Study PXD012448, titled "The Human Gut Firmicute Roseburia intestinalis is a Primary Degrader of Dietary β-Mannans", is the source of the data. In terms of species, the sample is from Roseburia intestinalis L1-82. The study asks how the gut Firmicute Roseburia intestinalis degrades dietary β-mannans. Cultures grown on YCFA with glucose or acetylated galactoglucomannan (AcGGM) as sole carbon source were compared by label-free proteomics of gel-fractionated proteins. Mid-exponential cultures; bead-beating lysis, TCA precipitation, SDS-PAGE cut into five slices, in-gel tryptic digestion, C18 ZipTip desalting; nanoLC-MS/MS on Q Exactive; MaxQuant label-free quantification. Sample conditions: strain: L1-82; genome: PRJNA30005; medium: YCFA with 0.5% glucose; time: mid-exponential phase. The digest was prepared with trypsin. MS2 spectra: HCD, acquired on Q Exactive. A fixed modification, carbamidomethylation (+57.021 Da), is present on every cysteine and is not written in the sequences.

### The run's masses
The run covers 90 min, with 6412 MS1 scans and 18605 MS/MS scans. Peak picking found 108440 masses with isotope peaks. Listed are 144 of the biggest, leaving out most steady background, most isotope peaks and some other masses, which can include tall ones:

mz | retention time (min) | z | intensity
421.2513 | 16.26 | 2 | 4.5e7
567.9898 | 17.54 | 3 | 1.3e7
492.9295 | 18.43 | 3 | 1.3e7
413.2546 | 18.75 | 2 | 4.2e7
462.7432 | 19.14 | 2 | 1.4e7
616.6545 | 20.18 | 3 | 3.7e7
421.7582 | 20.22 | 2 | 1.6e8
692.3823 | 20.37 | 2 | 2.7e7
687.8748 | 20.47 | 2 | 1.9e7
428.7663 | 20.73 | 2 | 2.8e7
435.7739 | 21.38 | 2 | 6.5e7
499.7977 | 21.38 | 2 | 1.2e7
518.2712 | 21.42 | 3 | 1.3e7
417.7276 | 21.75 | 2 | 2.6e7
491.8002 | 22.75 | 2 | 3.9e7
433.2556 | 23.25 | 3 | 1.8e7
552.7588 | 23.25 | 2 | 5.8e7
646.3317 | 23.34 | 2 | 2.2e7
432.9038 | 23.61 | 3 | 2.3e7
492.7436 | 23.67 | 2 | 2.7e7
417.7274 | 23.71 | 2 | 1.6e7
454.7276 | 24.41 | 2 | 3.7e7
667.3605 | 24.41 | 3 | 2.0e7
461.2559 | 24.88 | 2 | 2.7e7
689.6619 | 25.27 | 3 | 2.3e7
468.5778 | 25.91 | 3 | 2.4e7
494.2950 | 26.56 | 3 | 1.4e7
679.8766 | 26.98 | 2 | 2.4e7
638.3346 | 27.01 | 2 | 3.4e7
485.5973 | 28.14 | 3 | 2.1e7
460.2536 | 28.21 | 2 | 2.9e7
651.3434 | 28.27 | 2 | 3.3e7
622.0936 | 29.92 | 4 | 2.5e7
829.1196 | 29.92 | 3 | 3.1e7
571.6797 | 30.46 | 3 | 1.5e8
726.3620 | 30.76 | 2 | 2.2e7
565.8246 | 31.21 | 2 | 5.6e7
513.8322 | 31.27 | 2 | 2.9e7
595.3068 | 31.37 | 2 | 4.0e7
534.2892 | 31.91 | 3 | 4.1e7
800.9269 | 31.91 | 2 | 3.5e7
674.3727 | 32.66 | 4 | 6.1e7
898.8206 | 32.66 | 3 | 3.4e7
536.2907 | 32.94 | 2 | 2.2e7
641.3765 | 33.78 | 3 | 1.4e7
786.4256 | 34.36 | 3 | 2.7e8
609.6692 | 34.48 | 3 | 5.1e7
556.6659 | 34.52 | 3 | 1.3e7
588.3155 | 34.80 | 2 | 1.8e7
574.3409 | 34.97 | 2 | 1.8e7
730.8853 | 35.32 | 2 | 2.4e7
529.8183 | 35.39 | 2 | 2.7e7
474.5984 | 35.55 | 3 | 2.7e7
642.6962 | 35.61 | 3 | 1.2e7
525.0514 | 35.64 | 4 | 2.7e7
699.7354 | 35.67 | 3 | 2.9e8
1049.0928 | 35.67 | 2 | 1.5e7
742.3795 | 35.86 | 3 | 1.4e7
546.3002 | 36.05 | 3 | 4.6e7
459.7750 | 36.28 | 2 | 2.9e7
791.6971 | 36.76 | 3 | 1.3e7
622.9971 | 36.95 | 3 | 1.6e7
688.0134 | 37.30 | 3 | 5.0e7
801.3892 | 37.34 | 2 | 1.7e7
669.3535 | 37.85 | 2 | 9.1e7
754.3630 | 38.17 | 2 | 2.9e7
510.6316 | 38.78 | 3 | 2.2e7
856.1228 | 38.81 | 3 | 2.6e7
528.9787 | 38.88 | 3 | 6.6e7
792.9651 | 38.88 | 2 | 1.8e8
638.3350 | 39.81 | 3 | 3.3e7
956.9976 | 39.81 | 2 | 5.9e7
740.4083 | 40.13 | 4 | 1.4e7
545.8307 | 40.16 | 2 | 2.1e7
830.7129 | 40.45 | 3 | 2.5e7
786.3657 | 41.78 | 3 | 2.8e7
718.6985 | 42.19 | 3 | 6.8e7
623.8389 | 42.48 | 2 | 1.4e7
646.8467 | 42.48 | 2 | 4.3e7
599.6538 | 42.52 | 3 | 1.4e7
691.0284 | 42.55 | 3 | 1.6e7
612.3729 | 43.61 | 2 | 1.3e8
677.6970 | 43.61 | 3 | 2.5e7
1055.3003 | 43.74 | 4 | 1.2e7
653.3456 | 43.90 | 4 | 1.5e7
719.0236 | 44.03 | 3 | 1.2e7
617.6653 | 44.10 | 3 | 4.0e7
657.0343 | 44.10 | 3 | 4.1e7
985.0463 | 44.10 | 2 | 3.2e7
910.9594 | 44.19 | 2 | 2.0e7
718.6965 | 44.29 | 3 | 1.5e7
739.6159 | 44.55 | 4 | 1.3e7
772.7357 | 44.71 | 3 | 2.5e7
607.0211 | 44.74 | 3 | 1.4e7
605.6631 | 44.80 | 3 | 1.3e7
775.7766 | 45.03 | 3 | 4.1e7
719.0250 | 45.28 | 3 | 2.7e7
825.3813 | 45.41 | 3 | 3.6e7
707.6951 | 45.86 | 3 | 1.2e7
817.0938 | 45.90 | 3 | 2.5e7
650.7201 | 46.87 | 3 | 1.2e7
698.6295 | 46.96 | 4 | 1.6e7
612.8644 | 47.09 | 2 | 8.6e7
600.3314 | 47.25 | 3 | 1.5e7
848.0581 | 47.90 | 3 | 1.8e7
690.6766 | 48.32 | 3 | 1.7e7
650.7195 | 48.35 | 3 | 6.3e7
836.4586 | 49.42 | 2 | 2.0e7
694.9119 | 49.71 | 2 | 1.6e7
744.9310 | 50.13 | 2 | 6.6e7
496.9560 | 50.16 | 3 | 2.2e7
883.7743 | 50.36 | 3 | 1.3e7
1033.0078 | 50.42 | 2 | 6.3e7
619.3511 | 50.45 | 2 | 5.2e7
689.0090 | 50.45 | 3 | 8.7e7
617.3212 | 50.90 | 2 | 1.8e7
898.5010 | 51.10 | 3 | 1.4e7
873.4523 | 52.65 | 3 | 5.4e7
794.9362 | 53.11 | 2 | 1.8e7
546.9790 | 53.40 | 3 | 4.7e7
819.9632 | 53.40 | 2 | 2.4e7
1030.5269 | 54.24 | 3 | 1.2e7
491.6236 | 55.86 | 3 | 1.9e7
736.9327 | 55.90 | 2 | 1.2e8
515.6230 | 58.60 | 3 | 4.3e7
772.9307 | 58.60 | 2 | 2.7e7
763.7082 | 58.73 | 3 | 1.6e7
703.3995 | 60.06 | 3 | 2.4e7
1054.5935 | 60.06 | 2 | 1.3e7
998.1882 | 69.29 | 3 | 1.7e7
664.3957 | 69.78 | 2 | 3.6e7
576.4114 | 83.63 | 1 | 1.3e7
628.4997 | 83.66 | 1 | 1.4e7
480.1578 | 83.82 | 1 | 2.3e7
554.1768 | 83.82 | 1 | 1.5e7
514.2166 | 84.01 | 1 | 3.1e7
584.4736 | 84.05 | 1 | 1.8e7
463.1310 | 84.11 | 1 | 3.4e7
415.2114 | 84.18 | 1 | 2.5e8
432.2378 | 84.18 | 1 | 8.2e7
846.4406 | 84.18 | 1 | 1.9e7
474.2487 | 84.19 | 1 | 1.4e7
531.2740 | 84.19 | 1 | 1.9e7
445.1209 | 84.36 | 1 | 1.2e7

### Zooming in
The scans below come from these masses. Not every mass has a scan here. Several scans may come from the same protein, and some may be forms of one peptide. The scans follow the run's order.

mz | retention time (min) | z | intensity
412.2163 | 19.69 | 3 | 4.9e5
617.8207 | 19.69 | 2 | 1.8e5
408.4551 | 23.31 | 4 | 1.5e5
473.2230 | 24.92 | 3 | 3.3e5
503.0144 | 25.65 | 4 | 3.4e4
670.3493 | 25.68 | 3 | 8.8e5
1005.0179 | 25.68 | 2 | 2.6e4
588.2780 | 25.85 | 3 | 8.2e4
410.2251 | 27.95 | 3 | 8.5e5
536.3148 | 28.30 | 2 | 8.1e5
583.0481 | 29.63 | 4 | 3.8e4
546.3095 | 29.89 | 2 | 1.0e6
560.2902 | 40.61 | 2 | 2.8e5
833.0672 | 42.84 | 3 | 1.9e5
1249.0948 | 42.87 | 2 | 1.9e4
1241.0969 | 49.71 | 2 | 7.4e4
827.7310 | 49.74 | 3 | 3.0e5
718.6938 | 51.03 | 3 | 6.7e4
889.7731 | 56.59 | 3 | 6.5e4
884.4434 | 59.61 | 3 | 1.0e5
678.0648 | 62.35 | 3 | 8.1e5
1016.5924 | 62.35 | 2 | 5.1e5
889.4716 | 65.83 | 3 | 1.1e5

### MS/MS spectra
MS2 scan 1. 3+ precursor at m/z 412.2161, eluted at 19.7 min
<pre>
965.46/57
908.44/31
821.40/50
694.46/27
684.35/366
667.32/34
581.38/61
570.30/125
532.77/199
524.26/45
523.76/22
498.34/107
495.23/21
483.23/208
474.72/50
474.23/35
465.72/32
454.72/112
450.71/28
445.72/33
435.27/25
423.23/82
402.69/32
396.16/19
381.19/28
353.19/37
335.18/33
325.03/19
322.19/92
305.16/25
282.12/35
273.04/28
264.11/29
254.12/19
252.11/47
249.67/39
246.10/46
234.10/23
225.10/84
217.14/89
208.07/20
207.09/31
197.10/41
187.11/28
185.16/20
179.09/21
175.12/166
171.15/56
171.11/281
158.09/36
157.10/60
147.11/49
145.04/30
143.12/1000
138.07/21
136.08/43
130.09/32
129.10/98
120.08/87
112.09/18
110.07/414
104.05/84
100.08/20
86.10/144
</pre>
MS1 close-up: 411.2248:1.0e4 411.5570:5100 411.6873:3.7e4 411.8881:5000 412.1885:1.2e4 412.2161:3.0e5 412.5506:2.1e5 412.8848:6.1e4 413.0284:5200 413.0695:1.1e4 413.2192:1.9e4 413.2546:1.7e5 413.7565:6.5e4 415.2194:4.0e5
Shortlist:
1. AVVGSHNFTFR, 99%
Protein: NEAT domain-containing protein (ROSINTL182_09530, C7GHV9)
Ions assigned:
- immonium H, 110.07
- immonium R-NH3, 112.09
- immonium F, 120.08
- internal-VG-CO, 129.10
- a2, 143.12
- internal-VG, 157.10
- y1-NH3, 158.09
- b2, 171.11
- y1, 175.12
- internal-SH-CO, 197.10
- internal-SH-H2O, 207.09
- internal-SH, 225.10
- internal-HN, 252.11
- internal-GSH-H2O, 264.11
- internal-GSH, 282.12
- y2-NH3, 305.16
- y2, 322.19
- internal-VGSH, 381.19
- internal-GSHN, 396.16
- y6-NH3²⁺, 402.69
- y3, 423.23
- y7-H2O²⁺, 445.72
- y7²⁺, 454.72
- y8-H2O²⁺, 474.23
- y8-NH3²⁺, 474.72
- y8²⁺, 483.23
- y9-H2O²⁺, 523.76
- y9-NH3²⁺, 524.26
- y9²⁺, 532.77
- y4, 570.30
- y5-NH3, 667.32
- y5, 684.35
- y6, 821.40
- y7, 908.44
- y8, 965.46

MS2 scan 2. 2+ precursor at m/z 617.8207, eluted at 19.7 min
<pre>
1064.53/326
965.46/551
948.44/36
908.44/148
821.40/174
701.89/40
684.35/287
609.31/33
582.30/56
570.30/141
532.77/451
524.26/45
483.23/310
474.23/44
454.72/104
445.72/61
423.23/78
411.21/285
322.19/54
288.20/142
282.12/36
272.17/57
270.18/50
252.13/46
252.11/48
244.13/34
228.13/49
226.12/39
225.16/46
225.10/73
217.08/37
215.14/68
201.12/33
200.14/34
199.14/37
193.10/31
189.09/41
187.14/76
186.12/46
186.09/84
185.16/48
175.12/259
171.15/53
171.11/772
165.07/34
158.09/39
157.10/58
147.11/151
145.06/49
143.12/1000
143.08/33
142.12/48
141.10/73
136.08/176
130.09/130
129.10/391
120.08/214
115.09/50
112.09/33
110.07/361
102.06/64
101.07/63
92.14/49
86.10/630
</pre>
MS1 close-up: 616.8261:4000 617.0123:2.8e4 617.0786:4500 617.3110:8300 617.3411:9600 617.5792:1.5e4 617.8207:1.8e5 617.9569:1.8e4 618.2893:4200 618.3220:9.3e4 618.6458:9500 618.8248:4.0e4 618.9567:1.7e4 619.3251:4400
The same neutral mass as scan 1, in a different charge state and at about the same time. Recurring here: scan 1's y4, y5, y6, y7, y7²⁺, y8, y8²⁺ and y9²⁺.
Shortlist:
1. AVVGSHNFTFR, 99%
Protein: NEAT domain-containing protein (ROSINTL182_09530, C7GHV9)
Ions assigned:
- immonium H, 110.07
- immonium R-NH3, 112.09
- immonium F, 120.08
- internal-VG-CO, 129.10
- a2, 143.12
- internal-GS, 145.06
- internal-VG, 157.10
- y1-NH3, 158.09
- b2, 171.11
- internal-VV-CO, 171.15
- y1, 175.12
- internal-VV, 199.14
- internal-SH, 225.10
- internal-VGS-H2O, 226.12
- internal-VGS, 244.13
- internal-HN, 252.11
- b3, 270.18
- internal-GSH, 282.12
- y2, 322.19
- y6²⁺, 411.21
- y3, 423.23
- y7-H2O²⁺, 445.72
- y7²⁺, 454.72
- y8-H2O²⁺, 474.23
- y8²⁺, 483.23
- y9-NH3²⁺, 524.26
- y9²⁺, 532.77
- y4, 570.30
- y10²⁺, 582.30
- precursor-NH3²⁺, 609.31
- y5, 684.35
- y6, 821.40
- y7, 908.44
- y8-NH3, 948.44
- y8, 965.46
- y9, 1064.53

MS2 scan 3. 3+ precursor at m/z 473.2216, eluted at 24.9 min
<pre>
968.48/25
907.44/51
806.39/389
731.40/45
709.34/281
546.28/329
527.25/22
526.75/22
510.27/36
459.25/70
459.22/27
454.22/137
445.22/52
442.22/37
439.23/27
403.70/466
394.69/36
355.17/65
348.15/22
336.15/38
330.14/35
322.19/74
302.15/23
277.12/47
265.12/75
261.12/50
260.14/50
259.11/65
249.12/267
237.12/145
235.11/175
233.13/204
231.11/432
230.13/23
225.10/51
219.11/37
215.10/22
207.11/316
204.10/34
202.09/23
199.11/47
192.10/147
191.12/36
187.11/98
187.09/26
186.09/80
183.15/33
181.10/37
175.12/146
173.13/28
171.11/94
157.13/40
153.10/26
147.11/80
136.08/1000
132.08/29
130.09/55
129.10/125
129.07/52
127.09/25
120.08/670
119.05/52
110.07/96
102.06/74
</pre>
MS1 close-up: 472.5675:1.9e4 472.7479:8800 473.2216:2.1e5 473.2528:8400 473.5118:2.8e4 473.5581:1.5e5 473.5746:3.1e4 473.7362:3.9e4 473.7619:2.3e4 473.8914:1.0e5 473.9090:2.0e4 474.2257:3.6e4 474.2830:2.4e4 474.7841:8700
Shortlist:
1. EFAYTPYSHFR, 99%
Protein: Cytidine deaminase (cdd, C7GDF8)
Ions assigned:
- a1, 102.06
- immonium H, 110.07
- immonium F, 120.08
- immonium Y, 136.08
- internal-TP-CO, 171.11
- y1, 175.12
- internal-TP-H2O, 181.10
- internal-FA-CO, 191.12
- internal-TP, 199.11
- internal-AY-CO, 207.11
- internal-FA, 219.11
- internal-SH, 225.10
- y3²⁺, 230.13
- internal-PY-CO, 233.13
- internal-AY, 235.11
- internal-YT-CO, 237.12
- a2, 249.12
- b2-H2O, 259.11
- internal-PY, 261.12
- internal-YT, 265.12
- b2, 277.12
- y2, 322.19
- b3-H2O, 330.14
- internal-AYT, 336.15
- b3, 348.15
- y5²⁺, 355.17
- y6-H2O²⁺, 394.69
- y6²⁺, 403.70
- y3-NH3, 442.22
- y7-H2O²⁺, 445.22
- y7²⁺, 454.22
- y3, 459.25
- y8-H2O²⁺, 526.75
- y8-H2O²⁺ M+1, 527.25
- y4, 546.28
- y5, 709.34
- y6, 806.39
- y7, 907.44

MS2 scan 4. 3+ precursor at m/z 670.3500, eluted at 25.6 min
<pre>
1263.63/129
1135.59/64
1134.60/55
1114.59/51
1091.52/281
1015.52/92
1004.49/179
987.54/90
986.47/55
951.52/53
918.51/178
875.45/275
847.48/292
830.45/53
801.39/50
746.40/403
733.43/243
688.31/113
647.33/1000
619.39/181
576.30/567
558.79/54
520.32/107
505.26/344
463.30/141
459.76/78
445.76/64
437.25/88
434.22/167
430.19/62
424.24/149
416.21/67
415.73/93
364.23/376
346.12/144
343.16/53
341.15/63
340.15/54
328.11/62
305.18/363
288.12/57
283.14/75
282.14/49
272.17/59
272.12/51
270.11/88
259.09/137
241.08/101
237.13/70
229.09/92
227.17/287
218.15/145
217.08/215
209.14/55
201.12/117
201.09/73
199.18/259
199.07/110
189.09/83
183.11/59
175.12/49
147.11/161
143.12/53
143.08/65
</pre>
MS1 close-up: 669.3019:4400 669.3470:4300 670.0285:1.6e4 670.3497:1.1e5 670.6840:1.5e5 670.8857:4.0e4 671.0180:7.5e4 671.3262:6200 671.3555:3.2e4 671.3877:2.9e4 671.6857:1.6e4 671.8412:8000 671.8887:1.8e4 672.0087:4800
Shortlist:
1. LLHVGVNNASEEVAAAESAK, 99%
Protein: 2-dehydro-3-deoxy-phosphogluconate aldolase (eda, C7G665)
Ions assigned:
- internal-AA, 143.08
- y1, 147.11
- internal-SE-CO, 189.09
- internal-SE-H2O, 199.07
- a2, 199.18
- internal-AE, 201.09
- y2-NH3, 201.12
- internal-HV-CO, 209.14
- internal-SE, 217.08
- y2, 218.15
- b2, 227.17
- internal-NN, 229.09
- internal-HV, 237.13
- internal-EE-H2O, 241.08
- internal-EE, 259.09
- internal-ASE-H2O, 270.11
- internal-AAE, 272.12
- internal-ASE, 288.12
- y3, 305.18
- internal-SEE-H2O, 328.11
- internal-AAAE, 343.16
- internal-SEE, 346.12
- b3, 364.23
- b8-NH3²⁺, 415.73
- y4-H2O, 416.21
- b8²⁺, 424.24
- y4, 434.22
- b9²⁺, 459.76
- b4, 463.30
- y5, 505.26
- b5, 520.32
- b11-H2O²⁺, 558.79
- y6, 576.30
- b6, 619.39
- y7, 647.33
- b7, 733.43
- y8, 746.40
- b8-NH3, 830.45
- b8, 847.48
- y9, 875.45
- b9, 918.51
- y10-H2O, 986.47
- b10-H2O, 987.54
- y10, 1004.49
- y11, 1091.52
- b11, 1134.60
- b12, 1263.63
Likely also present: ILVTLLHEM[Oxidation]QK [z=2] - y5 688.31, y6 801.39, y8 1015.52, y9 1114.59

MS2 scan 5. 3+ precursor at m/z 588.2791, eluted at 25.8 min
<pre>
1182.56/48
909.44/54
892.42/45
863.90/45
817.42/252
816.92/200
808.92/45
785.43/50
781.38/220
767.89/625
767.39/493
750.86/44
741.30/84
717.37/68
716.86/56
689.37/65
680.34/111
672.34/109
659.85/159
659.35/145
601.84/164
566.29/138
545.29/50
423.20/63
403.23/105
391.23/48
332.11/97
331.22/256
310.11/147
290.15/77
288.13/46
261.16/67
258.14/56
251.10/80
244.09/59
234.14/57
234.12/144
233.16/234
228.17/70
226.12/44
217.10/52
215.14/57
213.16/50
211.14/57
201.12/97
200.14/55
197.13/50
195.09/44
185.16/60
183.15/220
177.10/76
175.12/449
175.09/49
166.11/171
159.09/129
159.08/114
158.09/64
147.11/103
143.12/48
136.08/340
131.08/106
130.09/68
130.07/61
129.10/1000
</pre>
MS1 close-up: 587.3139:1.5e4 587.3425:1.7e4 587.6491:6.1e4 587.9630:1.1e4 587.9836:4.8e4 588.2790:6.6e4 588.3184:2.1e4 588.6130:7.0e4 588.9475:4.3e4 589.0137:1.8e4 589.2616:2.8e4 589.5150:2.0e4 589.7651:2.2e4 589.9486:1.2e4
Shortlist:
1. GTN[Deamidated]GHICIQTNYLDR, 95%
Protein: 2-dehydro-3-deoxy-phosphogluconate aldolase (eda, C7G665)
Ions assigned:
- a2, 131.08
- immonium Y, 136.08
- y1-NH3, 158.09
- b2, 159.08
- y1, 175.12
- y2, 290.15
- internal-N[Deamidated]GH, 310.11
- y3, 403.23
- internal-N[Deamidated]GHI, 423.20
- y4, 566.29
- y5, 680.34
- y11²⁺, 716.86
- y11²⁺ M+1, 717.37
- b7, 741.30
- y6, 781.38
- y7-NH3, 892.42
- y7, 909.44
- y9, 1182.56

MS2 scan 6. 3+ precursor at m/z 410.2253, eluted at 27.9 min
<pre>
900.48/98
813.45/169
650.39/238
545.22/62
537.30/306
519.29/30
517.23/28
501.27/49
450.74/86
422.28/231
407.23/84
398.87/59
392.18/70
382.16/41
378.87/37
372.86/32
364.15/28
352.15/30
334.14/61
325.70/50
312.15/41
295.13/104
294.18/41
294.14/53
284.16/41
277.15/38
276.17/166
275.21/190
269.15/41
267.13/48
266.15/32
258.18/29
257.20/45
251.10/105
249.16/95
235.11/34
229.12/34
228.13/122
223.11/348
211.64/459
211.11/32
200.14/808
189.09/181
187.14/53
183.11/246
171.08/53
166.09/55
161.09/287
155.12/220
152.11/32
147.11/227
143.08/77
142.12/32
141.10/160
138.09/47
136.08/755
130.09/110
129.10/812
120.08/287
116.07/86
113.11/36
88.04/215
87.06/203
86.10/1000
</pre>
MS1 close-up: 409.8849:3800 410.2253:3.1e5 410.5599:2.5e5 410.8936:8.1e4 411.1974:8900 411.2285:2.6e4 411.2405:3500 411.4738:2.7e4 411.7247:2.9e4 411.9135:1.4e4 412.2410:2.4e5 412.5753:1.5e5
Shortlist:
1. NLTSYLDFKK, 99%
Protein: 2-dehydro-3-deoxy-phosphogluconate aldolase (eda, C7G665)
Ions assigned:
- immonium L/I, 86.10
- a1, 87.06
- immonium D, 88.04
- immonium F, 120.08
- y1-H2O, 129.10
- y1-NH3, 130.09
- immonium Y, 136.08
- y1, 147.11
- internal-TS-CO, 161.09
- internal-TS-H2O, 171.08
- internal-TS, 189.09
- a2, 200.14
- b2-NH3, 211.11
- y3²⁺, 211.64
- internal-SY-CO, 223.11
- b2, 228.13
- internal-LD, 229.12
- internal-YL-CO, 249.16
- internal-SY, 251.10
- y2-H2O, 257.20
- y2-NH3, 258.18
- y4²⁺, 269.15
- y2, 275.21
- internal-FK, 276.17
- internal-YL, 277.15
- b3-NH3, 312.15
- y5²⁺, 325.70
- internal-TSY-H2O, 334.14
- internal-TSY, 352.15
- internal-YLD, 392.18
- y6²⁺, 407.23
- y3, 422.28
- y7²⁺, 450.74
- y8²⁺, 501.27
- y4-H2O, 519.29
- y4, 537.30
- y5, 650.39
- y6, 813.45
- y7, 900.48

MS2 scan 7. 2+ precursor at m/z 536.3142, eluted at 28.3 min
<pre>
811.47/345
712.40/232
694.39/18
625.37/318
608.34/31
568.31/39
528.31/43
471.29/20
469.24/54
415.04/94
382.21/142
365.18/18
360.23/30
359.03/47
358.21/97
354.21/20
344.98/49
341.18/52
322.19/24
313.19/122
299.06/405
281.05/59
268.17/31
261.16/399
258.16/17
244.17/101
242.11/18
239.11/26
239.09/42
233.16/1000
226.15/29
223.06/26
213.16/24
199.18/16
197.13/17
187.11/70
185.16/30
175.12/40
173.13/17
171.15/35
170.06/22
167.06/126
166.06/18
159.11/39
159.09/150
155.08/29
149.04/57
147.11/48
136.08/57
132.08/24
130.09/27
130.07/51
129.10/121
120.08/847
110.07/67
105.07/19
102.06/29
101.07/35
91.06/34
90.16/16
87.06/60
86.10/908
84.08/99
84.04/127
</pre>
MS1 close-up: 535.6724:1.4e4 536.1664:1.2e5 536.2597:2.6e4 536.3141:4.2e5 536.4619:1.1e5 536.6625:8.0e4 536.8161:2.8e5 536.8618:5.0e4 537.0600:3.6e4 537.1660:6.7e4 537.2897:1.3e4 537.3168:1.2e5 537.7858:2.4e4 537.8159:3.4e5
Shortlist:
1. FIVSPGLNPK, 99%
Protein: 2-dehydro-3-deoxy-phosphogluconate aldolase (eda, C7G665)
Ions assigned:
- immonium K-NH3, 84.08
- immonium L/I, 86.10
- immonium N, 87.06
- immonium F, 120.08
- y1-H2O, 129.10
- y1-NH3, 130.09
- y1, 147.11
- internal-PG, 155.08
- internal-VS-CO, 159.11
- internal-IV-CO, 185.16
- internal-VS, 187.11
- internal-IV, 213.16
- y2-H2O, 226.15
- a2, 233.16
- internal-SPG, 242.11
- y2, 244.17
- b2, 261.16
- internal-PGL, 268.17
- y6²⁺, 313.19
- y3-NH3, 341.18
- y3, 358.21
- b3, 360.23
- internal-PGLN, 382.21
- y4, 471.29
- y5, 528.31
- y6-NH3, 608.34
- y6, 625.37
- y7-H2O, 694.39
- y7, 712.40
- y8, 811.47

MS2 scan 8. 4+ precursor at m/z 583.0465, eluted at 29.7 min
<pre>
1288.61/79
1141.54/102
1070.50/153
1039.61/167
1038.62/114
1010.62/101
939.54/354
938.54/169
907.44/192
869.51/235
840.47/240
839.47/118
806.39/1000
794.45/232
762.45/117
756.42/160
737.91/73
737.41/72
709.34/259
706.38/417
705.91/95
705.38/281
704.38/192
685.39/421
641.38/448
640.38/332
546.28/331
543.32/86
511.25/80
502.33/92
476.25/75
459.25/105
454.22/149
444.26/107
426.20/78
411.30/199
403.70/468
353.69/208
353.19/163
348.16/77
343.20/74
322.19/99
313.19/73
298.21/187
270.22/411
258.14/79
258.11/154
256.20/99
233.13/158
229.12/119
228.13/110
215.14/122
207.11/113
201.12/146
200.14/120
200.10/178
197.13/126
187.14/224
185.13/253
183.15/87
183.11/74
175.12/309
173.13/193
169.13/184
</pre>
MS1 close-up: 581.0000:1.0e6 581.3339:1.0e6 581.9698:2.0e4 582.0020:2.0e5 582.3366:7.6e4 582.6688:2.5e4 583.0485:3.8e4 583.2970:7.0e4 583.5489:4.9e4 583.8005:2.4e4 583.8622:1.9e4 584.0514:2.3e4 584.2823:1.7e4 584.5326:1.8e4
Relative to scan 3, the neutral mass is about 911.51 Da heavier. Shared peaks include scan 3's y2, y3, y4, y5, y6, y6²⁺, y7 and y7²⁺.
Shortlist:
1. LAQESIAAKEFAYTPYSHFR, 99%
Protein: Cytidine deaminase (cdd, C7GDF8)
Ions assigned:
- y1, 175.12
- b2, 185.13
- b3, 313.19
- y2, 322.19
- internal-SIAA, 343.20
- internal-EFA, 348.16
- y6²⁺, 403.70
- y7²⁺, 454.22
- y3, 459.25
- internal-AKEF, 476.25
- b5-H2O, 511.25
- y4, 546.28
- y5, 709.34
- y6, 806.39
- y7, 907.44
- y8, 1070.50
- y9, 1141.54
- y10, 1288.61

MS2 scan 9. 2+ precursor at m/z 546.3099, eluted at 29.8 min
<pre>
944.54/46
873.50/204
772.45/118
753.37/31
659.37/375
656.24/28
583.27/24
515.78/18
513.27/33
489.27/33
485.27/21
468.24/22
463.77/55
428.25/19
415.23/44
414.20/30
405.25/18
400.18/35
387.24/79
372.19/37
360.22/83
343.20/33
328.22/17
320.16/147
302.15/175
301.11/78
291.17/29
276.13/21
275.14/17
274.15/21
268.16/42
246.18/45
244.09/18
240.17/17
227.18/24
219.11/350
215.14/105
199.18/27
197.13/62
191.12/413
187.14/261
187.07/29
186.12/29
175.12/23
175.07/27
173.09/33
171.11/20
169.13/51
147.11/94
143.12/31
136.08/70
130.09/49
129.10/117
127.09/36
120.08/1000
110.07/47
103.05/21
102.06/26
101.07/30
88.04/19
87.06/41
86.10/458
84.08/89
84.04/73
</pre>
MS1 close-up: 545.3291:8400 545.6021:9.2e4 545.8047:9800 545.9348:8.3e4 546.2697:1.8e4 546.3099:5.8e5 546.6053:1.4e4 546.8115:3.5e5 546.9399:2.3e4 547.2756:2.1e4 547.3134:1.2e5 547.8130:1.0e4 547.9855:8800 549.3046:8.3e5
Shortlist:
1. FATLLGENVK, 99%
Protein: 2-dehydro-3-deoxy-phosphogluconate aldolase (eda, C7G665)
Ions assigned:
- immonium E-H2O, 84.04
- immonium K-NH3, 84.08
- immonium L/I, 86.10
- immonium N, 87.06
- immonium E, 102.06
- immonium F, 120.08
- y1-H2O, 129.10
- y1-NH3, 130.09
- internal-LG-CO, 143.12
- y1, 147.11
- internal-LG, 171.11
- internal-AT, 173.09
- internal-GE, 187.07
- internal-TL-CO, 187.14
- a2, 191.12
- internal-TL-H2O, 197.13
- internal-LL-CO, 199.18
- internal-TL, 215.14
- b2, 219.11
- internal-LL, 227.18
- internal-EN, 244.09
- y2, 246.18
- internal-GEN, 301.11
- b3-H2O, 302.15
- b3, 320.16
- internal-TLL, 328.22
- y3-NH3, 343.20
- y3, 360.22
- internal-GENV, 400.18
- internal-LGEN, 414.20
- b4-H2O, 415.23
- y8-H2O²⁺, 428.25
- y9-H2O²⁺, 463.77
- y4, 489.27
- y6, 659.37
- y7, 772.45
- y8, 873.50
- y9, 944.54
Likely also present: DSGCHVIIGLYEGSK [z=3] - y3 291.17, y5 583.27, b6 656.24, y7 753.37

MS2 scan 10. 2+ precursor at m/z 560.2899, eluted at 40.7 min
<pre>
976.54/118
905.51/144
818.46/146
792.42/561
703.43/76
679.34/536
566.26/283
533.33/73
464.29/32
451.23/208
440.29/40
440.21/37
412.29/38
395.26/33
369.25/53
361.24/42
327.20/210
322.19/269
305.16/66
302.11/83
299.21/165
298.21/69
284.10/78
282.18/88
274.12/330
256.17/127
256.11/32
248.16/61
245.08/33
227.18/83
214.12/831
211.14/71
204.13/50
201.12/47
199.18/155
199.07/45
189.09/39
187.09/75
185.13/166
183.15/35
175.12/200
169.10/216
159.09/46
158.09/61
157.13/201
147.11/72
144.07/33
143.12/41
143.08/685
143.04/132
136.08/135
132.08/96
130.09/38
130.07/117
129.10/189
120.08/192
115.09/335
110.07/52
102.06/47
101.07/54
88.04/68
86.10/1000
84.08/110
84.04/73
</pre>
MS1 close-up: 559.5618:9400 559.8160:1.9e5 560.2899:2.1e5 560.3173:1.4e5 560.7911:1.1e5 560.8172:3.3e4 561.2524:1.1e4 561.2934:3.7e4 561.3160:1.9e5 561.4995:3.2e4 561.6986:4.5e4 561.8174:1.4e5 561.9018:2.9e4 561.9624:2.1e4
Shortlist:
1. DWDGITALTK, 99%
Protein: 2-dehydro-3-deoxy-phosphogluconate aldolase (eda, C7G665)
Ions assigned:
- immonium K-NH3, 84.08
- immonium L/I, 86.10
- a1, 88.04
- y1-H2O, 129.10
- y1-NH3, 130.09
- y1, 147.11
- immonium W, 159.09
- y2, 248.16
- a2, 274.12
- b2-H2O, 284.10
- b2, 302.11
- y3, 361.24
- y5, 533.33
- y7, 703.43
- y8, 818.46
Likely also present: AAALLIDEFR [z=2] - b2 143.08, y1 175.12, b3 214.12, y2 322.19, b4 327.20, b5 440.29, y3 451.23, y4 566.26, y5 679.34, y6 792.42, y7 905.51, y8 976.54

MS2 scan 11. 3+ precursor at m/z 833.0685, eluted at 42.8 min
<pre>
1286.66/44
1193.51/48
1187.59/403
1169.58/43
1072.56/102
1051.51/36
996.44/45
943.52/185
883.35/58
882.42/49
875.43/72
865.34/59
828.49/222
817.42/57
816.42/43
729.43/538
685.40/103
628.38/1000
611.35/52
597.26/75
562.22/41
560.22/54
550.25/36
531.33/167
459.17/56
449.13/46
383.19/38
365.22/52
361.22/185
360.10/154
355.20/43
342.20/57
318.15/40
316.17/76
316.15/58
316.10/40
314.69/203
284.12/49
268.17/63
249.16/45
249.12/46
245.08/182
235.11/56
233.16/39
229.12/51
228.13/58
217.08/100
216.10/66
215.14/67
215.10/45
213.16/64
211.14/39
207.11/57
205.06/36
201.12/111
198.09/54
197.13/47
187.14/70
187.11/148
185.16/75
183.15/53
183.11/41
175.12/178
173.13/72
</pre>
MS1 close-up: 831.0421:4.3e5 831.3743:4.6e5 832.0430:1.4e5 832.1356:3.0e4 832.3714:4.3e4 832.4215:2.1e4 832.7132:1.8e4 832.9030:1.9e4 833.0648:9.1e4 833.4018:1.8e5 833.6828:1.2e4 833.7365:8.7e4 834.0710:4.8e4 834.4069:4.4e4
Shortlist:
1. VSFTDEGM[Oxidation]INTVDEDVTPGISVR, 99%
Protein: NEAT domain-containing protein (ROSINTL182_09530, C7GHV9)
Ions assigned:
- internal-TV-CO, 173.13
- y1, 175.12
- internal-TV-H2O, 183.11
- b2, 187.11
- internal-NT-H2O, 198.09
- internal-TV, 201.12
- internal-GM[Oxidation], 205.06
- internal-SF-CO, 207.11
- internal-VD, 215.10
- internal-NT, 216.10
- internal-TD, 217.08
- internal-IN, 228.13
- internal-SF, 235.11
- internal-DE, 245.08
- internal-FT, 249.12
- internal-PGI, 268.17
- y6²⁺, 314.69
- internal-TVD, 316.15
- b3-H2O, 316.17
- internal-GM[Oxidation]I, 318.15
- internal-VTPG, 355.20
- internal-DED, 360.10
- y3, 361.22
- y7²⁺, 365.22
- internal-DEGM[Oxidation], 449.13
- internal-VDED, 459.17
- y5, 531.33
- b5, 550.25
- y6-NH3, 611.35
- y6, 628.38
- y7, 729.43
- y8, 828.49
- b8-H2O, 865.34
- b8, 883.35
- y9, 943.52
- b9, 996.44
- y10, 1072.56
- y11-H2O, 1169.58
- y11, 1187.59
- b11-H2O, 1193.51
- y12, 1286.66

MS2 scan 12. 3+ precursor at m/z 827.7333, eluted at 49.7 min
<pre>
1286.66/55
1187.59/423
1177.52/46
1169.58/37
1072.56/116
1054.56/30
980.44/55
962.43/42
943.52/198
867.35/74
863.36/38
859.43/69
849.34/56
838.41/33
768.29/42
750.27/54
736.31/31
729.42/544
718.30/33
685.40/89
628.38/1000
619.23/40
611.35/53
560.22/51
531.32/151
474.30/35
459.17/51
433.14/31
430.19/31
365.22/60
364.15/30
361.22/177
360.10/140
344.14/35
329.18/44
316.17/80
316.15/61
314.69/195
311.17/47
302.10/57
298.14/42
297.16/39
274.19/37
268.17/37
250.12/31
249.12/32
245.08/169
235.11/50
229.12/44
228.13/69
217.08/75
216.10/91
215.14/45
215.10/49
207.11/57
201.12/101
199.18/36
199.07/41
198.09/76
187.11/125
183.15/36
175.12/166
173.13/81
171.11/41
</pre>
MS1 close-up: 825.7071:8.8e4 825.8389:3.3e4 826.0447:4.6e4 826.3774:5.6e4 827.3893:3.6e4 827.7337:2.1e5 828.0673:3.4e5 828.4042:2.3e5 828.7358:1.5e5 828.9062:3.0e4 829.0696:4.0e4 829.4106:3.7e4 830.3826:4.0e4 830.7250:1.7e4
Compared with scan 11, the neutral mass is about 16.01 Da lighter. Shared peaks include that scan's y6, y6²⁺, y7, y7²⁺, y9, y10, y11 and y12. Moved by the same mass: scan 11's b8 to 867.35, b9 to 980.44.
Shortlist:
1. VSFTDEGMINTVDEDVTPGISVR, 99%
Protein: NEAT domain-containing protein (ROSINTL182_09530, C7GHV9)
Ions assigned:
- internal-GI, 171.11
- internal-TV-CO, 173.13
- y1, 175.12
- b2, 187.11
- internal-NT-H2O, 198.09
- internal-TD-H2O, 199.07
- internal-TV, 201.12
- internal-SF-CO, 207.11
- internal-VD, 215.10
- internal-NT, 216.10
- internal-TD, 217.08
- internal-IN, 228.13
- internal-SF, 235.11
- internal-DE, 245.08
- internal-FT, 249.12
- internal-PGI, 268.17
- y2, 274.19
- internal-TVD-H2O, 298.14
- internal-DEG, 302.10
- internal-INT-H2O, 311.17
- y6²⁺, 314.69
- internal-TVD, 316.15
- b3-H2O, 316.17
- internal-INT, 329.18
- internal-VDE, 344.14
- internal-DED, 360.10
- y3, 361.22
- internal-FTD, 364.15
- y7²⁺, 365.22
- internal-NTVD, 430.19
- internal-DEGM, 433.14
- internal-VDED, 459.17
- y4, 474.30
- y5, 531.32
- y6-NH3, 611.35
- y6, 628.38
- b7-H2O, 718.30
- y7, 729.42
- b7, 736.31
- b8-H2O, 849.34
- b8, 867.35
- y9, 943.52
- b9-H2O, 962.43
- b9, 980.44
- y10-H2O, 1054.56
- y10, 1072.56
- y11-H2O, 1169.58
- b11-H2O, 1177.52
- y11, 1187.59
- y12, 1286.66

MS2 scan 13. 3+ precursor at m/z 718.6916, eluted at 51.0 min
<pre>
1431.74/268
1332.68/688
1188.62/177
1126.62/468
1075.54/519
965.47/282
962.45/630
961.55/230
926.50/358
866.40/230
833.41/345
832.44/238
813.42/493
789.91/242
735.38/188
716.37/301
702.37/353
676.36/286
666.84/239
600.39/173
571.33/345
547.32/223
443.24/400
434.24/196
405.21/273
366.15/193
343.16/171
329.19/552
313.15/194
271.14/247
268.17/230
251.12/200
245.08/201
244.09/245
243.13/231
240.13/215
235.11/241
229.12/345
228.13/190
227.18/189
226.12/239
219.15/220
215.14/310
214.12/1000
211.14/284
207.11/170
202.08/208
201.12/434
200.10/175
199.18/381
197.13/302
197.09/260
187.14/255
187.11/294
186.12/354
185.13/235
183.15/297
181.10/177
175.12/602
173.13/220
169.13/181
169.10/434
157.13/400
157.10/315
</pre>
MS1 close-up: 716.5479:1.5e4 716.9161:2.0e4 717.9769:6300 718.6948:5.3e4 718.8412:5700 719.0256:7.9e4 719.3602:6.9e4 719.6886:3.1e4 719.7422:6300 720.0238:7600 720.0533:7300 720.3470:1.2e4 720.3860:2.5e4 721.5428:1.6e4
Shortlist:
1. VGNSSMFVGSLIEMMKNPGR, 99%
Protein: 2-dehydro-3-deoxy-phosphogluconate aldolase (eda, C7G665)
Ions assigned:
- b2, 157.10
- y1, 175.12
- b3, 271.14
- y3, 329.19
- internal-SMF, 366.15
- y4, 443.24
- y5, 571.33
- y12²⁺, 666.84
- y6, 702.37
- y13²⁺, 716.37
- y14²⁺, 789.91
- y7, 833.41
- y8, 962.45
- y9, 1075.54
- y10, 1188.62
- y12, 1332.68
- y13, 1431.74

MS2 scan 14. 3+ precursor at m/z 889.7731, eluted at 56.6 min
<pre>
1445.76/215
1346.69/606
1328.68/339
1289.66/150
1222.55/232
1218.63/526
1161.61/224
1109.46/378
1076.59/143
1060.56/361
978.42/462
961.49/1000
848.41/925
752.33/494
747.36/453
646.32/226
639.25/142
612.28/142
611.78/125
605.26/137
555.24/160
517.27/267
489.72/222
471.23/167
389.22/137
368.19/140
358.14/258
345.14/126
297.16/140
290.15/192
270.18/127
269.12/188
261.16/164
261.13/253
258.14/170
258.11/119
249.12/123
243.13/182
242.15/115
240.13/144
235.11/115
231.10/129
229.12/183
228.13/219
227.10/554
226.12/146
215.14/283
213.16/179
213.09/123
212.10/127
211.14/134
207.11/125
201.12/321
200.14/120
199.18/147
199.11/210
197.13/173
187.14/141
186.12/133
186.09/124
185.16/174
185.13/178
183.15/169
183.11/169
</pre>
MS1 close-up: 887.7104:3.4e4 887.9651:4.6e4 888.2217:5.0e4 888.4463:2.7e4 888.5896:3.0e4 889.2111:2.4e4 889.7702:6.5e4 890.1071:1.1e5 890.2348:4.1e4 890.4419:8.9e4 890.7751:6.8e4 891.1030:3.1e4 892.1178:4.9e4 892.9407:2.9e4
Shortlist:
1. IM[Oxidation]SEQFPEMLVGAGTVLTTEQVDR, 99%
Protein: 2-dehydro-3-deoxy-phosphogluconate aldolase (eda, C7G665)
Ions assigned:
- internal-TV-H2O, 183.11
- internal-LV-CO, 185.16
- internal-GAG, 186.09
- internal-LT-CO, 187.14
- b2-CH4SO, 197.13
- internal-PE-CO, 199.11
- internal-QV-CO, 200.14
- internal-TV, 201.12
- internal-TE-H2O, 213.09
- internal-LV, 213.16
- internal-LT, 215.14
- internal-PE, 227.10
- internal-QV, 228.13
- internal-TE, 231.10
- internal-GTV-H2O, 240.13
- internal-EQ, 258.11
- internal-GTV, 258.14
- b2, 261.13
- internal-LVG, 270.18
- y2, 290.15
- internal-SEQ, 345.14
- internal-PEM, 358.14
- y3, 389.22
- internal-PEML, 471.23
- y4, 517.27
- b5, 605.26
- y5, 646.32
- y6, 747.36
- b6, 752.33
- y7, 848.41
- y8, 961.49
- b8, 978.42
- y9, 1060.56
- b9, 1109.46
- y10, 1161.61
- y11, 1218.63
- b10, 1222.55
- y12, 1289.66
- y13-H2O, 1328.68
- y13, 1346.69
- y14, 1445.76

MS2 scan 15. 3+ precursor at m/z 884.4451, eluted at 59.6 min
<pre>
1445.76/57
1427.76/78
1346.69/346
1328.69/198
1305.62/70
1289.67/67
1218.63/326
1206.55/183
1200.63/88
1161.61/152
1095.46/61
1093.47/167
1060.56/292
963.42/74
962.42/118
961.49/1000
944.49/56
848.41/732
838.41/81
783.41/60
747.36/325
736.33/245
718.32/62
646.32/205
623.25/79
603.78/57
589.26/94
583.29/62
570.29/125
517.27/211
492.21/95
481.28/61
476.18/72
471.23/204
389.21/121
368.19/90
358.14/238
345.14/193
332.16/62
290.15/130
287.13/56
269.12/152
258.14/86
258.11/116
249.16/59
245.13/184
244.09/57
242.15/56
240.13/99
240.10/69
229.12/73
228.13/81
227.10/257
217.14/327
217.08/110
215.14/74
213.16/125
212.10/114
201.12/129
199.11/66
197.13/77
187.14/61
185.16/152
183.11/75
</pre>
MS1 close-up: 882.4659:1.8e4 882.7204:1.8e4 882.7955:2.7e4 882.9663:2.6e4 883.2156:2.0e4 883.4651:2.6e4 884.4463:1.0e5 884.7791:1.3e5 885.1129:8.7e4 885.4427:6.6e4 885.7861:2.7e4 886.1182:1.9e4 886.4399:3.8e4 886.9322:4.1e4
Against scan 14, this peptide measures about 15.98 Da lighter. Recurring here: scan 14's y7, y8, y9, y10, y11, y12, y13 and y14. Shifted by that mass: scan 14's b5 to 589.26, b6 to 736.33, b8 to 962.42, b9 to 1093.47, b10 to 1206.55.
Shortlist:
1. IMSEQFPEMLVGAGTVLTTEQVDR, 99%
Protein: 2-dehydro-3-deoxy-phosphogluconate aldolase (eda, C7G665)
Ions assigned:
- internal-TV-H2O, 183.11
- internal-LV-CO, 185.16
- internal-LT-CO, 187.14
- internal-LT-H2O, 197.13
- internal-PE-CO, 199.11
- internal-TV, 201.12
- internal-LV, 213.16
- internal-LT, 215.14
- internal-SE, 217.08
- a2, 217.14
- internal-PE, 227.10
- internal-QV, 228.13
- internal-EQ-H2O, 240.10
- internal-GTV-H2O, 240.13
- b2, 245.13
- internal-EQ, 258.11
- internal-GTV, 258.14
- internal-GAGT, 287.13
- y2, 290.15
- b3, 332.16
- internal-SEQ, 345.14
- internal-PEM, 358.14
- y3, 389.21
- internal-PEML, 471.23
- internal-MSEQ, 476.18
- internal-SEQF, 492.21
- y4, 517.27
- internal-PEMLV, 570.29
- b5, 589.26
- y5, 646.32
- b6-H2O, 718.32
- b6, 736.33
- y6, 747.36
- y7, 848.41
- y8, 961.49
- b8, 962.42
- y9, 1060.56
- b9, 1093.47
- y10, 1161.61
- y11-H2O, 1200.63
- b10, 1206.55
- y11, 1218.63
- y12, 1289.67
- b11, 1305.62
- y13-H2O, 1328.69
- y13, 1346.69
- y14-H2O, 1427.76
- y14, 1445.76

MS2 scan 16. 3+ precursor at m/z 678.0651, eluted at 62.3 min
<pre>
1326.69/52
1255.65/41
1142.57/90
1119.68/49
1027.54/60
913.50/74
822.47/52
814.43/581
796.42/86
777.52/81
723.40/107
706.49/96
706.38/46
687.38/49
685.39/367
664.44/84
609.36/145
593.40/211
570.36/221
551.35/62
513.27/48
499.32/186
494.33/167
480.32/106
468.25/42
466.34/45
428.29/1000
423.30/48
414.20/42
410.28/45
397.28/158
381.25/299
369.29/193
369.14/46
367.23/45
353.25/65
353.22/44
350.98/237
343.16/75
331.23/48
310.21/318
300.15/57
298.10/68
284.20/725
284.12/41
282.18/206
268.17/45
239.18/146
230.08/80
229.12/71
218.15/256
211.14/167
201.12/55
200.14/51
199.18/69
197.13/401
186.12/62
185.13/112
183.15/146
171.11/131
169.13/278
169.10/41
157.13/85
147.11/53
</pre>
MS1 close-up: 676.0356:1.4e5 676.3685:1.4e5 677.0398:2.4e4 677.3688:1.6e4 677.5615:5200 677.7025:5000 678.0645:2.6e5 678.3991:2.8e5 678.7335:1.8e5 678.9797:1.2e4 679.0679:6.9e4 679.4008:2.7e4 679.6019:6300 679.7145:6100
Shortlist:
1. IGIIPVIALDNVEDAAPLAK, 99%
Protein: 2-dehydro-3-deoxy-phosphogluconate aldolase (eda, C7G665)
Ions assigned:
- y1, 147.11
- internal-IA-CO, 157.13
- internal-AP, 169.10
- internal-PV-CO, 169.13
- b2, 171.11
- internal-IP-CO, 183.15
- internal-IA, 185.13
- internal-PV, 197.13
- y2-H2O, 200.14
- y2-NH3, 201.12
- internal-IP, 211.14
- y2, 218.15
- internal-LD, 229.12
- internal-DN, 230.08
- internal-APL, 282.18
- b3, 284.20
- internal-ALD, 300.15
- internal-IPV, 310.21
- y3, 331.23
- internal-LDN, 343.16
- internal-AAPL, 353.22
- a4, 369.29
- internal-GIIP, 381.25
- b4, 397.28
- y4-H2O, 410.28
- internal-ALDN, 414.20
- internal-IIPV, 423.30
- y4, 428.29
- a5, 466.34
- b5, 494.33
- y5, 499.32
- y6, 570.36
- b6, 593.40
- internal-PVIALD, 609.36
- y7, 685.39
- b7, 706.49
- b8, 777.52
- y8-H2O, 796.42
- y8, 814.43
- y9, 913.50
- y10, 1027.54
- b11, 1119.68
- y11, 1142.57
- y12, 1255.65
- y13, 1326.69

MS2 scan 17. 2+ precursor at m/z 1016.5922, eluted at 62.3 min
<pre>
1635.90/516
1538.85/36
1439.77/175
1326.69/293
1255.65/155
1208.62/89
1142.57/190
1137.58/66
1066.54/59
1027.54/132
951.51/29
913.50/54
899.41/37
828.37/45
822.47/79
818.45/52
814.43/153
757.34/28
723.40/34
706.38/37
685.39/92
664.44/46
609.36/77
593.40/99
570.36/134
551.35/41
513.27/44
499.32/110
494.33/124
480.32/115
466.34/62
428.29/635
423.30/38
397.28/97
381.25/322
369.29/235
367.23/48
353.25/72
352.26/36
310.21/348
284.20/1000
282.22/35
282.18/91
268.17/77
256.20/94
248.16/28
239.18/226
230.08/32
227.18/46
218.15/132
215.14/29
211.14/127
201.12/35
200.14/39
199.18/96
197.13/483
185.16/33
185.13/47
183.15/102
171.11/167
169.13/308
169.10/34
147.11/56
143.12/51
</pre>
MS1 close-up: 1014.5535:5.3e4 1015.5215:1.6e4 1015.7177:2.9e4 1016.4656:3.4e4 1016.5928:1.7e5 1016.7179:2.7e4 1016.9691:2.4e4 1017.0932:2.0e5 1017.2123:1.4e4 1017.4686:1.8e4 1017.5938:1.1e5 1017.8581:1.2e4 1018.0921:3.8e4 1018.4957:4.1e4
Same neutral mass as scan 16, at another charge and at about the same time. Recurring here: that scan's y6, y7, y8, y9, y10, y11, y12 and y13.
Shortlist:
1. IGIIPVIALDNVEDAAPLAK, 99%
Protein: 2-dehydro-3-deoxy-phosphogluconate aldolase (eda, C7G665)
Ions assigned:
- a2, 143.12
- y1, 147.11
- internal-AP, 169.10
- internal-PV-CO, 169.13
- b2, 171.11
- internal-IP-CO, 183.15
- internal-IA, 185.13
- internal-PV, 197.13
- internal-II-CO, 199.18
- y2-H2O, 200.14
- y2-NH3, 201.12
- internal-IP, 211.14
- y2, 218.15
- internal-II, 227.18
- internal-DN, 230.08
- a3, 256.20
- internal-APL, 282.18
- b3, 284.20
- internal-IPV, 310.21
- a4, 369.29
- internal-GIIP, 381.25
- b4, 397.28
- internal-IIPV, 423.30
- y4, 428.29
- a5, 466.34
- b5, 494.33
- y5, 499.32
- y6, 570.36
- b6, 593.40
- internal-PVIALD, 609.36
- y7, 685.39
- y8, 814.43
- y16²⁺, 818.45
- y9, 913.50
- y10, 1027.54
- y11, 1142.57
- y12, 1255.65
- y13, 1326.69
- y14, 1439.77
- y15, 1538.85
- y16, 1635.90

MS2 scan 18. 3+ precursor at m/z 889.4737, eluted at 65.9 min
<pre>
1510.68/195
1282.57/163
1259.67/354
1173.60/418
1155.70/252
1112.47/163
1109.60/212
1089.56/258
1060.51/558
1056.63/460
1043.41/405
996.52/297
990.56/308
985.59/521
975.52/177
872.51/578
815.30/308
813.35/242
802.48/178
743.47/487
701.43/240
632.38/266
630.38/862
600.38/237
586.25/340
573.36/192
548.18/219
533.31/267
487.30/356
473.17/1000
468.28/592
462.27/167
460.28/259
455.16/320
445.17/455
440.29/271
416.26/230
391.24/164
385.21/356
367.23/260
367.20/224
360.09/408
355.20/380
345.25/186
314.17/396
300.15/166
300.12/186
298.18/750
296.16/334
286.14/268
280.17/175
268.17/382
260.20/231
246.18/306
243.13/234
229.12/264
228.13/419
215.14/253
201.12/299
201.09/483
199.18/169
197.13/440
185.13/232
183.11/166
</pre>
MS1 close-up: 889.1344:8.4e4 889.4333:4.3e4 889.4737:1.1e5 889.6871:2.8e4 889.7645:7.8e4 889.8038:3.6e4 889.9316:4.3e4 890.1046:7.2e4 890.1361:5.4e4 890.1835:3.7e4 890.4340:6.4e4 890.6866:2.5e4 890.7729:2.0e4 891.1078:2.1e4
Shortlist:
1. GIPVTPGCSNPSDVEVAIELGLDVVK picked at isotope +1, 99%
Protein: 2-dehydro-3-deoxy-phosphogluconate aldolase (eda, C7G665)
Ions assigned:
- y2, 246.18
- b3, 268.17
- internal-PVT-H2O, 280.17
- internal-GLD, 286.14
- internal-AIE-H2O, 296.16
- internal-PVT, 298.18
- internal-PSD, 300.12
- internal-EVA, 300.15
- internal-AIE, 314.17
- y3, 345.25
- internal-VTPG, 355.20
- b4, 367.23
- internal-GLDV, 385.21
- a5, 440.29
- y4, 460.28
- b5, 468.28
- y5, 573.36
- y6, 630.38
- y7, 743.47
- y8, 872.51
- y9, 985.59
- y10, 1056.63
- y11, 1155.70
- b13, 1282.57
- b15, 1510.68

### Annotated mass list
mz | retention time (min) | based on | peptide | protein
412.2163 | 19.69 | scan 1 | AVVGSHNFTFR | NEAT domain-containing protein (C7GHV9)
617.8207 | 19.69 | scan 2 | AVVGSHNFTFR | NEAT domain-containing protein (C7GHV9)
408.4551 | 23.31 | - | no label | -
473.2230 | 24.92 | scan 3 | EFAYTPYSHFR | cdd
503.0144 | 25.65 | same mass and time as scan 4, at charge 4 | LLHVGVNNASEEVAAAESAK | eda
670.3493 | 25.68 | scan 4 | LLHVGVNNASEEVAAAESAK | eda
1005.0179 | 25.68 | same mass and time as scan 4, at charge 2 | LLHVGVNNASEEVAAAESAK | eda
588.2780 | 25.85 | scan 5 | GTN[Deamidated]GHICIQTNYLDR | eda
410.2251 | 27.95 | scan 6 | NLTSYLDFKK | eda
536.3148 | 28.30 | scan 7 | FIVSPGLNPK | eda
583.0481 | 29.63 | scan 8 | LAQESIAAKEFAYTPYSHFR | cdd
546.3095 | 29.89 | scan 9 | FATLLGENVK | eda
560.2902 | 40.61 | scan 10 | DWDGITALTK | eda
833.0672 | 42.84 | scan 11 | VSFTDEGM[Oxidation]INTVDEDVTPGISVR | NEAT domain-containing protein (C7GHV9)
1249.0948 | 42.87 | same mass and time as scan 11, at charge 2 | VSFTDEGM[Oxidation]INTVDEDVTPGISVR | NEAT domain-containing protein (C7GHV9)
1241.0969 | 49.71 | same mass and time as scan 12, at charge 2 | VSFTDEGMINTVDEDVTPGISVR | NEAT domain-containing protein (C7GHV9)
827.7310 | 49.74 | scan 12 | VSFTDEGMINTVDEDVTPGISVR | NEAT domain-containing protein (C7GHV9)
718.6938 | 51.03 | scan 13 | VGNSSMFVGSLIEMMKNPGR | eda
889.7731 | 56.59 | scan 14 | IM[Oxidation]SEQFPEMLVGAGTVLTTEQVDR | eda
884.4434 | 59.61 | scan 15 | IMSEQFPEMLVGAGTVLTTEQVDR | eda
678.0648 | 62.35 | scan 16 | IGIIPVIALDNVEDAAPLAK | eda
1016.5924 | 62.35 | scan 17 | IGIIPVIALDNVEDAAPLAK | eda
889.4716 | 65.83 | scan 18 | GIPVTPGCSNPSDVEVAIELGLDVVK picked at isotope +1 | eda

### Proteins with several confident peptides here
- Scans 1, 2, 11 and 12: 2 peptides of NEAT domain-containing protein (ROSINTL182_09530, C7GHV9). These scans cover residues 40-62 and 131-141 of its 161 residues.
- Scans 3 and 8: 2 peptides of Cytidine deaminase (cdd, C7GDF8). These scans cover residues 6-25 of its 139 residues.
- Scans 4, 5, 6, 7, 9, 10, 13, 14, 15, 16, 17 and 18: 10 peptides of 2-dehydro-3-deoxy-phosphogluconate aldolase (eda, C7G665). These scans cover residues 11-30, 55-78, 86-95, 104-129, 164-173, 192-201 and 212-276 of its 320 residues.